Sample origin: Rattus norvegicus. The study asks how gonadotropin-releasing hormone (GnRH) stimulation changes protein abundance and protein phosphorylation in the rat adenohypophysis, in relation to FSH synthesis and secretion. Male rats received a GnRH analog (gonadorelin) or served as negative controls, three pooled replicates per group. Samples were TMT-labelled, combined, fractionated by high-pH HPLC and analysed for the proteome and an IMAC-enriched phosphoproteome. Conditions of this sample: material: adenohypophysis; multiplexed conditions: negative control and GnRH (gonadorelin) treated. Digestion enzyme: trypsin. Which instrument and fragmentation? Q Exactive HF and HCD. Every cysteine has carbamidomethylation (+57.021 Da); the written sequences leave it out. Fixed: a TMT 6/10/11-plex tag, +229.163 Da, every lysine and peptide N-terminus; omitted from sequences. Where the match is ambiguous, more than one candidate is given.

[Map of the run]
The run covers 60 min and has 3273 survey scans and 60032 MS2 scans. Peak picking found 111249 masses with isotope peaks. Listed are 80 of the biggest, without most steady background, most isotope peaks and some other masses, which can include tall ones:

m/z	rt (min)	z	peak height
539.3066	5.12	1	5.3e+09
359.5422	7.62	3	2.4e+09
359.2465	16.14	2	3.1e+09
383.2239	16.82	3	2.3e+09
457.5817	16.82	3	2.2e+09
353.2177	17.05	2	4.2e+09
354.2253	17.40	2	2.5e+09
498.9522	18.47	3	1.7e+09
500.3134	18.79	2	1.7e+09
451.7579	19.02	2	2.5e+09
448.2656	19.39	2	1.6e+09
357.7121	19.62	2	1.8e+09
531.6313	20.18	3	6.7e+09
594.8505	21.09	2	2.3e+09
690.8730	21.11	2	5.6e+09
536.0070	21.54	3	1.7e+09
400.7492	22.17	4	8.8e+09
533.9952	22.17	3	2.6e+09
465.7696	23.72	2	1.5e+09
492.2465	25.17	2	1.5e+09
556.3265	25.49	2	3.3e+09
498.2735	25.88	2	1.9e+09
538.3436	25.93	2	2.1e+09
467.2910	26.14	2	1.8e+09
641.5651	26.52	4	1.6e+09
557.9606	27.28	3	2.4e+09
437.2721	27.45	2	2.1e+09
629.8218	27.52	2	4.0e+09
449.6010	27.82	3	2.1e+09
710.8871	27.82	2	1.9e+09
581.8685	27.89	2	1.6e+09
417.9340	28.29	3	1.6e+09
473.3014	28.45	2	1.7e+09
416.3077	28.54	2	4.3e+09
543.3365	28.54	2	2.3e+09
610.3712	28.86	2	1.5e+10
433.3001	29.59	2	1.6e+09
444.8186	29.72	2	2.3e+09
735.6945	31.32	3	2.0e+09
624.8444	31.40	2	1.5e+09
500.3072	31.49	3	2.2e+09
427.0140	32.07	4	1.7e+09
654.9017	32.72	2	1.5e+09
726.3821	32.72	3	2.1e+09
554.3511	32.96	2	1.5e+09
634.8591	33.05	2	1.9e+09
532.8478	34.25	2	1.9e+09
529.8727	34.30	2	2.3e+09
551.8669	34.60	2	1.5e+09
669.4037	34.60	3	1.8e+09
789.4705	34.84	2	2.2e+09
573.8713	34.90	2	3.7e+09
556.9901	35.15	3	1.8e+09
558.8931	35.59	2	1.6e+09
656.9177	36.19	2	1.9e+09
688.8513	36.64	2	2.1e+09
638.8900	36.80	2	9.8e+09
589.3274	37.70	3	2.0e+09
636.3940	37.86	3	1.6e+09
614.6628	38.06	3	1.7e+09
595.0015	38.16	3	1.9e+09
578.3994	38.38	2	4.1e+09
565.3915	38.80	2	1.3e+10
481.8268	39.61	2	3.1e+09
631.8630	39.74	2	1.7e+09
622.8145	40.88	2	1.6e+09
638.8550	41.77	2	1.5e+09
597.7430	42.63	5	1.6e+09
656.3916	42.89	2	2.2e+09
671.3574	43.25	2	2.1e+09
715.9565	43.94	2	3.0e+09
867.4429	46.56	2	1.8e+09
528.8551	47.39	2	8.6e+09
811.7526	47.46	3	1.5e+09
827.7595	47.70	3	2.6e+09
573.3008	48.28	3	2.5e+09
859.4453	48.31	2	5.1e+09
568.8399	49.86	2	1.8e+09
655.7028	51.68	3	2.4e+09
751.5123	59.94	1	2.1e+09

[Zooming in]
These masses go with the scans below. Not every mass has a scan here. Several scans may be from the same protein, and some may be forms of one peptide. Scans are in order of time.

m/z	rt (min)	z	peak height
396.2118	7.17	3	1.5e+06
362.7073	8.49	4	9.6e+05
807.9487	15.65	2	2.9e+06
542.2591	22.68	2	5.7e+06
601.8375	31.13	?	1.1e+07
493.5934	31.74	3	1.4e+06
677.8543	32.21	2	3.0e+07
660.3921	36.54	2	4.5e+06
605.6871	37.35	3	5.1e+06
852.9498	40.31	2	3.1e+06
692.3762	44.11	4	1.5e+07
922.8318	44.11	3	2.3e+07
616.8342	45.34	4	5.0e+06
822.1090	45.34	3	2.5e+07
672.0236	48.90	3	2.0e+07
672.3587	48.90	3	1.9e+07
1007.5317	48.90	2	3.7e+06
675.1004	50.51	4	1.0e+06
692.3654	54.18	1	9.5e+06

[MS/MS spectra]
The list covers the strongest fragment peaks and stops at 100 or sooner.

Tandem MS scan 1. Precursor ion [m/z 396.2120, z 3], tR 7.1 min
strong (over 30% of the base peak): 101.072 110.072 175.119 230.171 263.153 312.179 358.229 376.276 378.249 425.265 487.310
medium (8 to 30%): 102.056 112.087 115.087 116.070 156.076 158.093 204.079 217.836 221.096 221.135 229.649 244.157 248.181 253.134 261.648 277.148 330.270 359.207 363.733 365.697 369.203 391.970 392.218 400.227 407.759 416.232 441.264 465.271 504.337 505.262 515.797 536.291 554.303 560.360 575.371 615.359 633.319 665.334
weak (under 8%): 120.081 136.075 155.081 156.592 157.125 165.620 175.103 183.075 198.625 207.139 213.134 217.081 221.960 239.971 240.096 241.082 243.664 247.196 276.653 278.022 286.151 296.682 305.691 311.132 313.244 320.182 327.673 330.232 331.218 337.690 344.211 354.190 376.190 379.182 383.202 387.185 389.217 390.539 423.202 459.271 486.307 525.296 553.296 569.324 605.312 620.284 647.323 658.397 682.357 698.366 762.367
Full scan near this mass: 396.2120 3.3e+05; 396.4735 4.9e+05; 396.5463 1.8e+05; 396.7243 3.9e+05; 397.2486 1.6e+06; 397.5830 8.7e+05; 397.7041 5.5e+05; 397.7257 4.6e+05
Candidate sequences:
- QM(ox)QEIHR, 99%
From: Kelch-like protein 11 (Klhl11, D3ZPJ1)
Identified fragments:
* 175.119 = y1+
* 312.179 = y2+
* 156.592 = y2++
* 425.265 = y3+
* 213.134 = y3++
* 554.303 = y4+
* 682.357 = y5+
* 358.229 = b1+
* 505.262 = b2+
* 633.319 = b3+
* 762.367 = b4+
* 158.093 = y1-NH3+
* 536.291 = y4-H2O+
* 665.334 = y5-NH3+
* 441.264 = b2-CH4SO+
* 569.324 = b3-CH4SO+
* 698.366 = b4-CH4SO+
* 330.232 = a1+
* 390.539 = precursor-NH3+++
* 101.072 = immonium Q
* 102.056 = immonium E
* 110.072 = immonium H
* 112.087 = immonium R-NH3
* 230.171 = whole tag

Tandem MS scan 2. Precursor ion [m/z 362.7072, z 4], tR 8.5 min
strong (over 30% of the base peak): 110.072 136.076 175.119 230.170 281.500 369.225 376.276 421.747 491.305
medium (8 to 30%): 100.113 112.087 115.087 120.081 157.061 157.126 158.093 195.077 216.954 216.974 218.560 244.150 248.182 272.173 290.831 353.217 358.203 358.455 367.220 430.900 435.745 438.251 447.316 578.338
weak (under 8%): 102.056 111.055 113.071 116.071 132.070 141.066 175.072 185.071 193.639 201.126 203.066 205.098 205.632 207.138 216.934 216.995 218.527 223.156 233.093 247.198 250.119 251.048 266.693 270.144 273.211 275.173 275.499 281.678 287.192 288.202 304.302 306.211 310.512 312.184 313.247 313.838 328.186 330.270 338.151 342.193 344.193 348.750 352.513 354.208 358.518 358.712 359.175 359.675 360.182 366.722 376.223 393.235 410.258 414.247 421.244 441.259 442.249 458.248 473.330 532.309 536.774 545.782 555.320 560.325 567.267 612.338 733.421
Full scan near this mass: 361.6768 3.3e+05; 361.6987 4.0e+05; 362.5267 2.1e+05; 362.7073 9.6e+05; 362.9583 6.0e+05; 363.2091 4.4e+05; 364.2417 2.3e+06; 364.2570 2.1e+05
Candidate sequences:
- YRPSHSDK, 99%
From: Family with sequence similarity 13, member A (Fam13a, D3ZA02)
Identified fragments:
* 376.276 = y1+
* 491.305 = y2+
* 578.338 = y3+
* 358.203 = y4++
* 393.235 = b1+
* 275.173 = b2++
* 733.421 = b4+
* 367.220 = b4++
* 435.745 = b5++
* 290.831 = b5+++
* 536.774 = b7++
* 560.325 = y3-H2O+
* 532.309 = b2-NH3+
* 358.455 = precursor-NH3++++
* 110.072 = immonium H
* 112.087 = immonium R-NH3
* 136.076 = immonium Y
* 230.170 = whole tag

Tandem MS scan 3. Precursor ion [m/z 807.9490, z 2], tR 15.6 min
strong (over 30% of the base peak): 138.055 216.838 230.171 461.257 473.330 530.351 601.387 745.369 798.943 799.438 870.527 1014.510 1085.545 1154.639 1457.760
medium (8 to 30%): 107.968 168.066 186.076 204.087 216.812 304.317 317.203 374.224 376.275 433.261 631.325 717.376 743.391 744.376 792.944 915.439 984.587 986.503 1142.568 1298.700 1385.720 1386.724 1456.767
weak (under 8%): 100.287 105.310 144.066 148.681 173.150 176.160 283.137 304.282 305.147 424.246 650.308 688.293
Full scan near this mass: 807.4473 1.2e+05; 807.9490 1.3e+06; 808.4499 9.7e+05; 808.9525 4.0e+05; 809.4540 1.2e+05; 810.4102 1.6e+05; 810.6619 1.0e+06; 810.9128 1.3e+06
Candidate sequences: no peptide assigned

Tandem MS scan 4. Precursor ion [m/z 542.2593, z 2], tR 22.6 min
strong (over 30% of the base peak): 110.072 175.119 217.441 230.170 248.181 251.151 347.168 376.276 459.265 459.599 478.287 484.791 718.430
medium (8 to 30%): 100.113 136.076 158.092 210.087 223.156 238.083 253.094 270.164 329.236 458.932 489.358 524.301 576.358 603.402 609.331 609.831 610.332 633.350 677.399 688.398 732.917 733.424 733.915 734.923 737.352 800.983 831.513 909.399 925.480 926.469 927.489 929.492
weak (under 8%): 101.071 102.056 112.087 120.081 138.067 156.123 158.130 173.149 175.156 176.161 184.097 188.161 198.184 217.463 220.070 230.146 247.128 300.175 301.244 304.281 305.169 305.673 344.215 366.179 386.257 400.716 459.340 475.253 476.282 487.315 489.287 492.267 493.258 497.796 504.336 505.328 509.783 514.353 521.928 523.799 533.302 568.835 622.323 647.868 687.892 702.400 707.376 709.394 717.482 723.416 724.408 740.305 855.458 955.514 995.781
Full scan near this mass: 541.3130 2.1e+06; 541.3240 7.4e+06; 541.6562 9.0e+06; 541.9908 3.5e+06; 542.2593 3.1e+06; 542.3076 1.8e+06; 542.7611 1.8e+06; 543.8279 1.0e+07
Candidate sequences:
- NMFDGDR, 85%
- something unlisted, 15%
From: Protein phosphatase 6, regulatory subunit 2 (Ppp6r2, A0A0G2JV49)
Identified fragments:
* 175.119 = y1+
* 347.168 = y3+
* 740.305 = y6+
* 344.215 = b1+
* 475.253 = b2+
* 622.323 = b3+
* 737.352 = b4+
* 909.399 = b6+
* 158.092 = y1-NH3+
* 112.087 = immonium R-NH3
* 120.081 = immonium F
* 230.170 = whole tag

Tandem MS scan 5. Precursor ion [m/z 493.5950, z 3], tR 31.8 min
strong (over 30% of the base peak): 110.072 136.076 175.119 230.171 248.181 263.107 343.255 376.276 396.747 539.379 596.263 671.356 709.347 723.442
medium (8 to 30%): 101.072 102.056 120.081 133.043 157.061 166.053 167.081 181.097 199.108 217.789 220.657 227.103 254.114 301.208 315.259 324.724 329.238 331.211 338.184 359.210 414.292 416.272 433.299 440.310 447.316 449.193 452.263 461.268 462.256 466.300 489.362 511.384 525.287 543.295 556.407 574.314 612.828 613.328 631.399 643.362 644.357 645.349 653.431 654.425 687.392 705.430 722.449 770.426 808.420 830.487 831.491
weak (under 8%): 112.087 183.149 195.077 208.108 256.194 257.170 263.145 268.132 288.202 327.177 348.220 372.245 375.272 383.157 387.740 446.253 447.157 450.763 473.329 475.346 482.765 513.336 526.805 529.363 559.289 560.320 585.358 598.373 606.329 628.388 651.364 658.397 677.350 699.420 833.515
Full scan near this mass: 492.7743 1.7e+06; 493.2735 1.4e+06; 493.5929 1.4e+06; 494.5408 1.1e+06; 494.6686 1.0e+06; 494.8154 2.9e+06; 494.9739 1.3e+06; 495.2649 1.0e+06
Candidate sequences:
- EPSQVIFCNR, 90%
From: von Hippel-Lindau disease tumor suppressor (Vhl, Q64259)
Identified fragments:
* 175.119 = y1+
* 449.193 = y3+
* 596.263 = y4+
* 709.347 = y5+
* 808.420 = y6+
* 359.210 = b1+
* 543.295 = b3+
* 671.356 = b4+
* 770.426 = b5+
* 525.287 = b3-H2O+
* 643.362 = a4+
* 101.072 = immonium Q
* 102.056 = immonium E
* 112.087 = immonium R-NH3
* 120.081 = immonium F
* 133.043 = immonium C(cam)
* 230.171 = whole tag

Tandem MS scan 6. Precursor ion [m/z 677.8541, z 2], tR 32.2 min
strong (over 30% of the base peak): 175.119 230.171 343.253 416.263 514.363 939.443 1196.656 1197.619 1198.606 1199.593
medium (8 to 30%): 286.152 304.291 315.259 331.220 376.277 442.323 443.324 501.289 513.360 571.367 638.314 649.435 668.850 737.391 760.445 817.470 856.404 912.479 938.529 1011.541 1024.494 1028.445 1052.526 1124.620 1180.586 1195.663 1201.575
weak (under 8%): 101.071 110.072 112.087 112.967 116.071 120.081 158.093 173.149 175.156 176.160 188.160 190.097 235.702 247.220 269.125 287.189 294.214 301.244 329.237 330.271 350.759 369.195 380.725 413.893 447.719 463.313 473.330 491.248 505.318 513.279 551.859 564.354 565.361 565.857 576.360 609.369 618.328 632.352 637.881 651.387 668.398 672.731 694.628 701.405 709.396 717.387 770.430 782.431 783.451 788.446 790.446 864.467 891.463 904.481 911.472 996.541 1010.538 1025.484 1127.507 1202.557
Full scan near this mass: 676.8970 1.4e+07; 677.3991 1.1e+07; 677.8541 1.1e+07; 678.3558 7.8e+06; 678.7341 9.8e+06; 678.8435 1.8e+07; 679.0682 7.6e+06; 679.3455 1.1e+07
Candidate sequences:
- TCFVSDLQR, 99%
From: Actin related protein 10 (Actr10, A0A8I6A8R4)
Identified fragments:
* 175.119 = y1+
* 416.263 = y3+
* 618.328 = y5+
* 717.387 = y6+
* 864.467 = y7+
* 1024.494 = y8+
* 331.220 = b1+
* 491.248 = b2+
* 638.314 = b3+
* 737.391 = b4+
* 939.443 = b6+
* 1052.526 = b7+
* 1180.586 = b8+
* 158.093 = y1-NH3+
* 286.152 = y2-NH3+
* 513.279 = y4-H2O+
* 709.396 = a4+
* 668.850 = precursor-H2O++
* 101.071 = immonium Q
* 112.087 = immonium R-NH3
* 120.081 = immonium F
* 230.171 = whole tag
Likely co-fragmented peptide: IVEMSTSK, 2+, precursor 676.90. Ions: y1+ 376.277, b2+ 442.323, y3+ 564.354, b3+ 571.367, y4+ 651.387, y5+ 782.431, y6+ 911.472, y7+ 1010.538

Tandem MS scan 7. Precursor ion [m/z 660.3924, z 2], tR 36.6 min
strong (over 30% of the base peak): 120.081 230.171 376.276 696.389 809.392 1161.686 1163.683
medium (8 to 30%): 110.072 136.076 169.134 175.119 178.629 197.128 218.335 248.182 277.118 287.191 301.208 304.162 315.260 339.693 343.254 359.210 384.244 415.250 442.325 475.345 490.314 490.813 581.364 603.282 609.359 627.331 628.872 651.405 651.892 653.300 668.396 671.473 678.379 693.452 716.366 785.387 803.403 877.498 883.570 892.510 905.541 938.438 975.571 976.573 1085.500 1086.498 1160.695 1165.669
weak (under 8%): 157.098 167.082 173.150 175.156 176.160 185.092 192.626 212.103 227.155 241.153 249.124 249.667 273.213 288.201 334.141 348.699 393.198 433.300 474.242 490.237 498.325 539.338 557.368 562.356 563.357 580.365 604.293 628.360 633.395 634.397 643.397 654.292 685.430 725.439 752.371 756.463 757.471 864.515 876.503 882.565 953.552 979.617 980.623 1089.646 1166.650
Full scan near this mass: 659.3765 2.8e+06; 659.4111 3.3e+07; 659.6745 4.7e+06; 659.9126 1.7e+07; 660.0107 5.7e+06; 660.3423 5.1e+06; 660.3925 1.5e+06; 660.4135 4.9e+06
Candidate sequences:
- ANPDLFGK, 90%
From: KICSTOR subunit 2 (Kics2, A0ABK0LKT6)
Identified fragments:
* 376.276 = y1+
* 433.300 = y2+
* 580.365 = y3+
* 693.452 = y4+
* 905.541 = y6+
* 301.208 = b1+
* 415.250 = b2+
* 627.331 = b4+
* 562.356 = y3-H2O+
* 273.213 = a1+
* 120.081 = immonium F
* 230.171 = whole tag
Likely co-fragmented peptide: GPPQSPVFEGVYNNSR, 3+, precursor 659.67. Ions: y1+ 175.119, b2+ 384.244, y4+ 490.237, b4+ 609.359, y5+ 653.300, b5+ 696.389, y6+ 752.371, y7+ 809.392, b7+ 892.510, y8+ 938.438, y9+ 1085.500

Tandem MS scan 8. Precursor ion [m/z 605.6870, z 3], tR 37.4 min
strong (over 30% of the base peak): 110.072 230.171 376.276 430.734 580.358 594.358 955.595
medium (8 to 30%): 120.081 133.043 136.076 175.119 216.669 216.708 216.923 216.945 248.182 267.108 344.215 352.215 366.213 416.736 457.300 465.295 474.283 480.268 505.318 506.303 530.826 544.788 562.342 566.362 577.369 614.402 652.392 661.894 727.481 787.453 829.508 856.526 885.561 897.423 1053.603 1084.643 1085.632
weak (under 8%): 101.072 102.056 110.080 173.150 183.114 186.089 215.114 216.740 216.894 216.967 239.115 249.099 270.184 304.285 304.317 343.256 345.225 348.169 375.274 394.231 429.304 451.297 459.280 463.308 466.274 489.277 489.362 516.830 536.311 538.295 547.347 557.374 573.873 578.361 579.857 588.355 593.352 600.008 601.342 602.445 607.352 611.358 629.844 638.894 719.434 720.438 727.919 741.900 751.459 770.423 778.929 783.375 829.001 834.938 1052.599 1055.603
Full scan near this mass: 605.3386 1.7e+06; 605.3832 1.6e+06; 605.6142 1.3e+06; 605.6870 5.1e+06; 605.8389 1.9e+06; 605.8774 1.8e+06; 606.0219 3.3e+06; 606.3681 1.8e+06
Candidate sequences:
- NLHHEVELGVLLGR, 99%
From: Oxaloacetate tautomerase FAHD1, mitochondrial (Fahd1, Q6AYQ8)
Identified fragments:
* 175.119 = y1+
* 345.225 = y3+
* 557.374 = y5+
* 614.402 = y6+
* 727.481 = y7+
* 856.526 = y8+
* 955.595 = y9+
* 1084.643 = y10+
* 611.358 = y11++
* 344.215 = b1+
* 457.300 = b2+
* 594.358 = b3+
* 366.213 = b4++
* 430.734 = b5++
* 480.268 = b6++
* 544.788 = b7++
* 601.342 = b8++
* 629.844 = b9++
* 215.114 = y2-NH3+
* 727.919 = y13-NH3++
* 429.304 = a2+
* 566.362 = a3+
* 600.008 = precursor-NH3+++
* 239.115 = int HE-CO
* 249.099 = int HE-H2O
* 267.108 = int HE
* 270.184 = int LGV
* 102.056 = immonium E
* 110.072 = immonium H
* 230.171 = whole tag

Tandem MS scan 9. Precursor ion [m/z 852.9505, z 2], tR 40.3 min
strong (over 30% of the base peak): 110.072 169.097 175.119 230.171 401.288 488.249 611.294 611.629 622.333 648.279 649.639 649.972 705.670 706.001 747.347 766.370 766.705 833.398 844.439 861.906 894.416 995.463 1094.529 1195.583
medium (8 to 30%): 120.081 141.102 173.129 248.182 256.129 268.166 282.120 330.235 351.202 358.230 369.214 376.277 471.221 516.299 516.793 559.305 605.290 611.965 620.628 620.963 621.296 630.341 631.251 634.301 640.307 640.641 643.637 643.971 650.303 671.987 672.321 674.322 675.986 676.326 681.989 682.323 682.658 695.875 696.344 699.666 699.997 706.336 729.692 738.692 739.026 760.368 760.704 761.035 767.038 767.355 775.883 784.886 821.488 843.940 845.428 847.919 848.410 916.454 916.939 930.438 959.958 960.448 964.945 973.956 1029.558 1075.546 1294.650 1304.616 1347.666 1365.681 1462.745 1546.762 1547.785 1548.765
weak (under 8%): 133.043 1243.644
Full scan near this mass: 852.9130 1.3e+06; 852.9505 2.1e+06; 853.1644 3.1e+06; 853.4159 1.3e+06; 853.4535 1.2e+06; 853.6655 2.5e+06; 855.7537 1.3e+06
Candidate sequences:
- QSNASQALCDIIR, 90%
From: Protein phosphatase 6, regulatory subunit 2 (Ppp6r2, A0A0G2JV49)
Identified fragments:
* 175.119 = y1+
* 401.288 = y3+
* 1075.546 = y9+
* 1347.666 = y12+
* 358.230 = b1+
* 559.305 = b3+
* 630.341 = b4+
* 845.428 = b6+
* 916.454 = b7+
* 1029.558 = b8+
* 1304.616 = b10+
* 330.235 = a1+
* 843.940 = precursor-H2O++
* 844.439 = precursor-NH3++
* 133.043 = immonium C(cam)
* 230.171 = whole tag

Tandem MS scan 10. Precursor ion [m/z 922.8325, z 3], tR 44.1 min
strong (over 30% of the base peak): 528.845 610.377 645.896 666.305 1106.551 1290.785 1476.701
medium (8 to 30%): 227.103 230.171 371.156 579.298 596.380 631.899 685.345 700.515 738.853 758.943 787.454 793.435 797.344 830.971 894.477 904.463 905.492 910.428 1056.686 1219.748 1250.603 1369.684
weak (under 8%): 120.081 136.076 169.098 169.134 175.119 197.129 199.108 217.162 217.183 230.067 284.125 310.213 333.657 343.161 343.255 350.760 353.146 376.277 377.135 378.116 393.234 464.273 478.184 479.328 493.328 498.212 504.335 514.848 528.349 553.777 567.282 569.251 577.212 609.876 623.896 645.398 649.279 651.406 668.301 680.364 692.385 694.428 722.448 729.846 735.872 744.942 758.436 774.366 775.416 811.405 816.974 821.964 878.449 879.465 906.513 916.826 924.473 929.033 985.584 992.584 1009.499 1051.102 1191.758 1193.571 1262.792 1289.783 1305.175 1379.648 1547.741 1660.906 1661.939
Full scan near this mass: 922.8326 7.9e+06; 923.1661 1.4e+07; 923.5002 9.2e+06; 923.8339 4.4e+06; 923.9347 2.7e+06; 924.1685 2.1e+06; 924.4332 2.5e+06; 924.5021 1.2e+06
Candidate sequences:
- LKPSTAYAPEGSPVLMPAYCR, 99%
From: Oxaloacetate tautomerase FAHD1, mitochondrial (Fahd1, Q6AYQ8)
Identified fragments:
* 175.119 = y1+
* 498.212 = y3+
* 569.251 = y4+
* 666.305 = y5+
* 333.657 = y5++
* 797.344 = y6+
* 910.428 = y7+
* 1009.499 = y8+
* 1106.551 = y9+
* 553.777 = y9++
* 1250.603 = y11+
* 1379.648 = y12+
* 1476.701 = y13+
* 738.853 = y13++
* 1547.741 = y14+
* 774.366 = y14++
* 343.255 = b1+
* 700.515 = b2+
* 350.760 = b2++
* 493.328 = b5++
* 1056.686 = b6+
* 528.845 = b6++
* 1219.748 = b7+
* 610.377 = b7++
* 1290.785 = b8+
* 645.896 = b8++
* 694.428 = b9++
* 758.943 = b10++
* 787.454 = b11++
* 830.971 = b12++
* 929.033 = b14++
* 1051.102 = b16++
* 649.279 = y5-NH3+
* 729.846 = y13-H2O++
* 821.964 = b12-H2O++
* 1191.758 = a7+
* 1262.792 = a8+
* 916.826 = precursor-H2O+++
* 169.098 = int AP
* 169.134 = int PV-CO
* 197.129 = int PV
* 199.108 = int PE-CO
* 227.103 = int PE
* 284.125 = int PEG
* 310.213 = int PVL
* 371.156 = int PEGS
* 567.282 = int PEGSPV
* 136.076 = immonium Y
* 230.171 = whole tag

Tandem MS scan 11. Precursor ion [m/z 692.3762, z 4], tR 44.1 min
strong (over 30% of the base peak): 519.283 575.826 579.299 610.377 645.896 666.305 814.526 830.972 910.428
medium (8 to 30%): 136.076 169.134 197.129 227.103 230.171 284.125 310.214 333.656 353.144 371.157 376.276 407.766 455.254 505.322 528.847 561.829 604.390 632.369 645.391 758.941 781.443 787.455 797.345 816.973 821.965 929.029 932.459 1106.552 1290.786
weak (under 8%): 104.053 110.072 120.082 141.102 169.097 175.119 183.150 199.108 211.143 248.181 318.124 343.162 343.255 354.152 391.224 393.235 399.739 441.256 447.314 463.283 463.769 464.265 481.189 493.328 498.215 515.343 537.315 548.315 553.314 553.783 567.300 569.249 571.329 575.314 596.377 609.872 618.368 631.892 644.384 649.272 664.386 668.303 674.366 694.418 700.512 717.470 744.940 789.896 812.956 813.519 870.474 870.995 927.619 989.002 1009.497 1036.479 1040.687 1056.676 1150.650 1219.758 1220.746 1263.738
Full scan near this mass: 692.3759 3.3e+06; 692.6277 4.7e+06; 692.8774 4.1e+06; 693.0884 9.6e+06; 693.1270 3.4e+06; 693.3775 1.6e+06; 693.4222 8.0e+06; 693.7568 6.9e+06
Same neutral mass as scan 10, in a different charge state and at about the same time. Recurring here: that scan's y4+, y5+, y5++, y6+, y7+, y8+, y9+ and y9++.
Candidate sequences:
- LKPSTAYAPEGSPVLMPAYCR, 99%
From: Oxaloacetate tautomerase FAHD1, mitochondrial (Fahd1, Q6AYQ8)
Identified fragments:
* 175.119 = y1+
* 498.215 = y3+
* 569.249 = y4+
* 666.305 = y5+
* 333.656 = y5++
* 797.345 = y6+
* 910.428 = y7+
* 1009.497 = y8+
* 1106.552 = y9+
* 553.783 = y9++
* 343.255 = b1+
* 700.512 = b2+
* 493.328 = b5++
* 1056.676 = b6+
* 528.847 = b6++
* 1219.758 = b7+
* 610.377 = b7++
* 1290.786 = b8+
* 645.896 = b8++
* 694.418 = b9++
* 758.941 = b10++
* 787.455 = b11++
* 830.972 = b12++
* 929.029 = b14++
* 318.124 = y2-NH3+
* 481.189 = y3-NH3+
* 649.272 = y5-NH3+
* 821.965 = b12-H2O++
* 141.102 = int AP-CO
* 169.097 = int AP
* 169.134 = int PV-CO
* 197.129 = int PV
* 199.108 = int PE-CO
* 227.103 = int PE
* 284.125 = int PEG
* 310.214 = int PVL
* 371.157 = int PEGS
* 441.256 = int PVLM
* 104.053 = immonium M
* 136.076 = immonium Y
* 230.171 = whole tag

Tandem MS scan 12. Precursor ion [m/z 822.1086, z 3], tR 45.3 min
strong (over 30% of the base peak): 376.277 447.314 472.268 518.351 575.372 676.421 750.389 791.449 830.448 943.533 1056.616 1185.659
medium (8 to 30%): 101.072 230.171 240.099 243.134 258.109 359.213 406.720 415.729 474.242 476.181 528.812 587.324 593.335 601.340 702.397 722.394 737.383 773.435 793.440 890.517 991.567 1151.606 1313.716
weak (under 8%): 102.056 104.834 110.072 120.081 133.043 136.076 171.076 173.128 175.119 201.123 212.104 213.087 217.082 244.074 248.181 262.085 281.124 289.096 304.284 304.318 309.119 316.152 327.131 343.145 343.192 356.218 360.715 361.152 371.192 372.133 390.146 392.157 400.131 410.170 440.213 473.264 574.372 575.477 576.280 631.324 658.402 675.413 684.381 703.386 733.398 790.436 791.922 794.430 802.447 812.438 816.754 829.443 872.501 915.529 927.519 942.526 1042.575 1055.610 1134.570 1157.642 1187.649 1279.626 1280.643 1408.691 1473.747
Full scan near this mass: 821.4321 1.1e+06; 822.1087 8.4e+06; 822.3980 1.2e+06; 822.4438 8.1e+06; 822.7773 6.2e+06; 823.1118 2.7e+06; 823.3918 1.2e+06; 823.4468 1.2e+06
Candidate sequences:
- ELETQLLEQCTVDTGAAK, 99%
From: Actin related protein 10 (Actr10, A0A8I6A8R4)
Identified fragments:
* 376.277 = y1+
* 447.314 = y2+
* 518.351 = y3+
* 575.372 = y4+
* 676.421 = y5+
* 791.449 = y6+
* 890.517 = y7+
* 991.567 = y8+
* 1151.606 = y9+
* 1408.691 = y11+
* 359.213 = b1+
* 601.340 = b3+
* 830.448 = b5+
* 943.533 = b6+
* 1056.616 = b7+
* 1185.659 = b8+
* 1313.716 = b9+
* 1473.747 = b10+
* 773.435 = y6-H2O+
* 872.501 = y7-H2O+
* 1134.570 = y9-NH3+
* 631.324 = y10-H2O++
* 684.381 = b4-H2O+
* 812.438 = b5-H2O+
* 173.128 = int TV-CO
* 201.123 = int TV
* 217.082 = int DT
* 240.099 = int EQ-H2O
* 243.134 = int LE
* 244.074 = int CT-H2O
* 258.109 = int EQ
* 262.085 = int CT
* 289.096 = int QC
* 316.152 = int TVD
* 343.145 = int CTV-H2O
* 356.218 = int LLE
* 361.152 = int CTV
* 371.192 = int LEQ
* 372.133 = int QCT-H2O
* 390.146 = int QCT
* 476.181 = int CTVD
* 101.072 = immonium Q
* 102.056 = immonium E
* 133.043 = immonium C(cam)
* 230.171 = whole tag

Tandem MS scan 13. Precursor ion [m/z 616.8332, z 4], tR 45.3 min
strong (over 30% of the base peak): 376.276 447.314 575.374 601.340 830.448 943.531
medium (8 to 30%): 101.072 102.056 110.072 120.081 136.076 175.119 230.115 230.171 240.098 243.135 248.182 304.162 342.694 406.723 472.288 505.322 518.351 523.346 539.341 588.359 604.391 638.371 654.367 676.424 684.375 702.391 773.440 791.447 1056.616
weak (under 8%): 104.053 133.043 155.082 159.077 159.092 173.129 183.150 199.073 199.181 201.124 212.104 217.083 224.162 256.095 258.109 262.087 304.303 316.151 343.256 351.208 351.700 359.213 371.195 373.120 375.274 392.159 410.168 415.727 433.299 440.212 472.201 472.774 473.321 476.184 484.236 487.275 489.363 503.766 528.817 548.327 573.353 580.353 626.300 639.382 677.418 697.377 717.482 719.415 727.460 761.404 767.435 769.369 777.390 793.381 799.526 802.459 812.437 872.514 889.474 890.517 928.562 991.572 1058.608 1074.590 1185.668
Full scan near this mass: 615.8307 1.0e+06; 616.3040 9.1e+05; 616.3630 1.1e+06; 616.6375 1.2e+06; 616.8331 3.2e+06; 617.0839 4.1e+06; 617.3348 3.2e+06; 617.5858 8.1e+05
Same neutral mass as scan 12, at another charge and at about the same time. The peaks in common include scan 12's y1+, y2+, y3+, y4+, y5+, y6+, y7+ and y8+.
Candidate sequences:
- ELETQLLEQCTVDTGAAK, 99%
From: Actin related protein 10 (Actr10, A0A8I6A8R4)
Identified fragments:
* 376.276 = y1+
* 447.314 = y2+
* 224.162 = y2++
* 518.351 = y3+
* 575.374 = y4+
* 676.424 = y5+
* 791.447 = y6+
* 890.517 = y7+
* 991.572 = y8+
* 761.404 = y12++
* 359.213 = b1+
* 601.340 = b3+
* 702.391 = b4+
* 830.448 = b5+
* 943.531 = b6+
* 1056.616 = b7+
* 1185.668 = b8+
* 773.440 = y6-H2O+
* 872.514 = y7-H2O+
* 487.275 = y8-H2O++
* 684.375 = b4-H2O+
* 812.437 = b5-H2O+
* 573.353 = a3+
* 159.077 = int TG
* 173.129 = int TV-CO
* 199.073 = int DT-H2O
* 201.124 = int TV
* 212.104 = int TQ-H2O
* 217.083 = int DT
* 230.115 = int TQ
* 240.098 = int EQ-H2O
* 243.135 = int LE
* 258.109 = int EQ
* 262.087 = int CT
* 316.151 = int TVD
* 371.195 = int LEQ
* 476.184 = int CTVD
* 101.072 = immonium Q
* 102.056 = immonium E
* 133.043 = immonium C(cam)
* 230.171 = whole tag

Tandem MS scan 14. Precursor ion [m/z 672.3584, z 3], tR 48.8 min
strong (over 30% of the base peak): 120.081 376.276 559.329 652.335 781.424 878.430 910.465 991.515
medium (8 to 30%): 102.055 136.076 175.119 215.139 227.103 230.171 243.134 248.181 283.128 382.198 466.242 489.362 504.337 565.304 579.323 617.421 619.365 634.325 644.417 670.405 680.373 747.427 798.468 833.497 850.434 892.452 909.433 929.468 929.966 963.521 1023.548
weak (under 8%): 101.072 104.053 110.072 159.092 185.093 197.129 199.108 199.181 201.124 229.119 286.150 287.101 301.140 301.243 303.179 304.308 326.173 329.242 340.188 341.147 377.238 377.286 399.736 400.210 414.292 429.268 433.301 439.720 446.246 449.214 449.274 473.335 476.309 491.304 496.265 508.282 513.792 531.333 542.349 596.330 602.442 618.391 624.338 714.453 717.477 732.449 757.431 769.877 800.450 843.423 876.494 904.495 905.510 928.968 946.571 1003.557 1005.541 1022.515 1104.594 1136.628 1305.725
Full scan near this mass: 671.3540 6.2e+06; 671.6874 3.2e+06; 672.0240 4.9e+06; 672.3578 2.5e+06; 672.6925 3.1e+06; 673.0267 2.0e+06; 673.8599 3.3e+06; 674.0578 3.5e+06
Candidate sequences:
- FMGSPEIIETTLYQR at M+1, 99%
From: Metalloproteinase inhibitor 1 (Timp1, P30120)
Identified fragments:
* 175.119 = y1+
* 303.179 = y2+
* 466.242 = y3+
* 579.323 = y4+
* 680.373 = y5+
* 781.424 = y6+
* 910.465 = y7+
* 1023.548 = y8+
* 1136.628 = y9+
* 377.238 = b1+
* 508.282 = b2+
* 565.304 = b3+
* 652.335 = b4+
* 878.430 = b6+
* 991.515 = b7+
* 1104.594 = b8+
* 286.150 = y2-NH3+
* 449.214 = y3-NH3+
* 892.452 = y7-H2O+
* 1005.541 = y8-H2O+
* 624.338 = y10-H2O++
* 634.325 = b4-H2O+
* 850.434 = a6+
* 963.521 = a7+
* 185.093 = int SP
* 197.129 = int TL-H2O
* 199.108 = int PE-CO
* 215.139 = int TL
* 227.103 = int PE
* 243.134 = int EI
* 340.188 = int PEI
* 101.072 = immonium Q
* 102.055 = immonium E
* 104.053 = immonium M
* 120.081 = immonium F
* 136.076 = immonium Y
* 230.171 = whole tag

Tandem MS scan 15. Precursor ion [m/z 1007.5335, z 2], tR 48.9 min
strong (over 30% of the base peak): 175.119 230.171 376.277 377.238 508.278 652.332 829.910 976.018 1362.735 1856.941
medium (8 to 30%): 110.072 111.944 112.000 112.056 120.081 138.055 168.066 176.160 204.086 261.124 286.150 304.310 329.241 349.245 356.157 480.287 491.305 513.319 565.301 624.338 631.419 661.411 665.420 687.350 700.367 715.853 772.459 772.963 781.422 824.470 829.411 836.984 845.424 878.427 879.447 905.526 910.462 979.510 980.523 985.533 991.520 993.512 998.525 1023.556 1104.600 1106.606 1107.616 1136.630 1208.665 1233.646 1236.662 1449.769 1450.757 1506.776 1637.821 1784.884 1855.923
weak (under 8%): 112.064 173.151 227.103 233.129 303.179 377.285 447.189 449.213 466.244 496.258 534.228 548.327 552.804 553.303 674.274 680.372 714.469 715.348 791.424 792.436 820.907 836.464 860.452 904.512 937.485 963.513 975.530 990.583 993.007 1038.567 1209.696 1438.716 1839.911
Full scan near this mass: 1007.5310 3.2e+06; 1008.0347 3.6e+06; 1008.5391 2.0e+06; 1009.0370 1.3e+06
Candidate sequences:
- FMGSPEIIETTLYQR, 99%
From: Metalloproteinase inhibitor 1 (Timp1, P30120)
Identified fragments:
* 175.119 = y1+
* 303.179 = y2+
* 466.244 = y3+
* 680.372 = y5+
* 781.422 = y6+
* 910.462 = y7+
* 1023.556 = y8+
* 1136.630 = y9+
* 1362.735 = y11+
* 1449.769 = y12+
* 1506.776 = y13+
* 1637.821 = y14+
* 377.238 = b1+
* 508.278 = b2+
* 565.301 = b3+
* 652.332 = b4+
* 878.427 = b6+
* 991.520 = b7+
* 1104.600 = b8+
* 1233.646 = b9+
* 1839.911 = b14+
* 286.150 = y2-NH3+
* 449.213 = y3-NH3+
* 624.338 = y10-H2O++
* 349.245 = a1+
* 480.287 = a2+
* 963.513 = a7+
* 998.525 = precursor-H2O++
* 120.081 = immonium F
* 230.171 = whole tag

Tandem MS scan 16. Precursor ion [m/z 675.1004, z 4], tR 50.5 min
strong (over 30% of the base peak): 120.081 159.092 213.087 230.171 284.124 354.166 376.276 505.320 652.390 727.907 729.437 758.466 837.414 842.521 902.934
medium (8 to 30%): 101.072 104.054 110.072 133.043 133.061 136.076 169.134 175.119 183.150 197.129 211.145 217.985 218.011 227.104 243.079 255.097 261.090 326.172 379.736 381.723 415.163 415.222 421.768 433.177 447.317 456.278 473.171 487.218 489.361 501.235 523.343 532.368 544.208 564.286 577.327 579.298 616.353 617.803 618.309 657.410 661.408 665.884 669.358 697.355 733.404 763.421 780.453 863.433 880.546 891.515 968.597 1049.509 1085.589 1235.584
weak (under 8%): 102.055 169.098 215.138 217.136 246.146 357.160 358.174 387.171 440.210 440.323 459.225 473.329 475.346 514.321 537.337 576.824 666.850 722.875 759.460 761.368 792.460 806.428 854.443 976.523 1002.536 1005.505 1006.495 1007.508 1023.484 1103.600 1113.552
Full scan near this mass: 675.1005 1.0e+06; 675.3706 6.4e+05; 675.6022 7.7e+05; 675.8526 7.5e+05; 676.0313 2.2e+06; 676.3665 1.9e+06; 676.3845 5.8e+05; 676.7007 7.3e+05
Candidate sequences:
- FSDTRPWDPLNDMIQFEK, 99%
From: Oxysterol-binding protein (Osbpl8, A0A0G2JXN8)
Identified fragments:
* 376.276 = y1+
* 505.320 = y2+
* 652.390 = y3+
* 780.453 = y4+
* 579.298 = b3+
* 617.803 = b8++
* 722.875 = b10++
* 837.414 = b12++
* 902.934 = b13++
* 763.421 = y4-NH3+
* 381.723 = y4-H2O++
* 618.309 = y8-H2O++
* 326.172 = int DPL
* 101.072 = immonium Q
* 102.055 = immonium E
* 104.054 = immonium M
* 120.081 = immonium F
* 159.092 = immonium W
* 230.171 = whole tag

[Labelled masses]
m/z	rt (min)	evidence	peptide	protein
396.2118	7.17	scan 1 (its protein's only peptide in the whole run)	QM(ox)QEIHR	Klhl11 (rests on one peptide)
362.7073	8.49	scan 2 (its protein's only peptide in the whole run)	YRPSHSDK	Fam13a (rests on one peptide)
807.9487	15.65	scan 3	no label	-
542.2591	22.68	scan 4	NMFDGDR	Ppp6r2
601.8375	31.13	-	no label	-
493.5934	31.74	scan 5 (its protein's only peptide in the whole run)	EPSQVIFCNR	Vhl (rests on one peptide)
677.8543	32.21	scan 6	TCFVSDLQR	Actr10
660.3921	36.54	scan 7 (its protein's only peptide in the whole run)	ANPDLFGK	Kics2 (rests on one peptide)
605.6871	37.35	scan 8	NLHHEVELGVLLGR	Fahd1
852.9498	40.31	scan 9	QSNASQALCDIIR	Ppp6r2
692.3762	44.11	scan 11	LKPSTAYAPEGSPVLMPAYCR	Fahd1
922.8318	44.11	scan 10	LKPSTAYAPEGSPVLMPAYCR	Fahd1
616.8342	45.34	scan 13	ELETQLLEQCTVDTGAAK	Actr10
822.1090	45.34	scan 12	ELETQLLEQCTVDTGAAK	Actr10
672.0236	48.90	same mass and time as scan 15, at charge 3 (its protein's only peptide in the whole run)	FMGSPEIIETTLYQR	Timp1 (rests on one peptide)
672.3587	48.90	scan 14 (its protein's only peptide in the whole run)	FMGSPEIIETTLYQR at M+1	Timp1 (rests on one peptide)
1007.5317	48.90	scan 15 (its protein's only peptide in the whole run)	FMGSPEIIETTLYQR	Timp1 (rests on one peptide)
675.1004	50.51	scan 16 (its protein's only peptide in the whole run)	FSDTRPWDPLNDMIQFEK	Osbpl8 (rests on one peptide)
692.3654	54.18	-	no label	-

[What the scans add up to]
- Scans 4 and 9: 2 peptides of Protein phosphatase 6, regulatory subunit 2 (Ppp6r2, A0A0G2JV49). These scans cover residues 208-220 and 254-260 of its 949 residues.
- Scans 6, 12 and 13: 2 peptides of Actin related protein 10 (Actr10, A0A8I6A8R4). These scans cover residues 174-191 and 276-284 of its 479 residues.
- Scans 8, 10 and 11: 2 peptides of Oxaloacetate tautomerase FAHD1, mitochondrial (Fahd1, Q6AYQ8). These scans cover residues 43-77 of its 221 residues.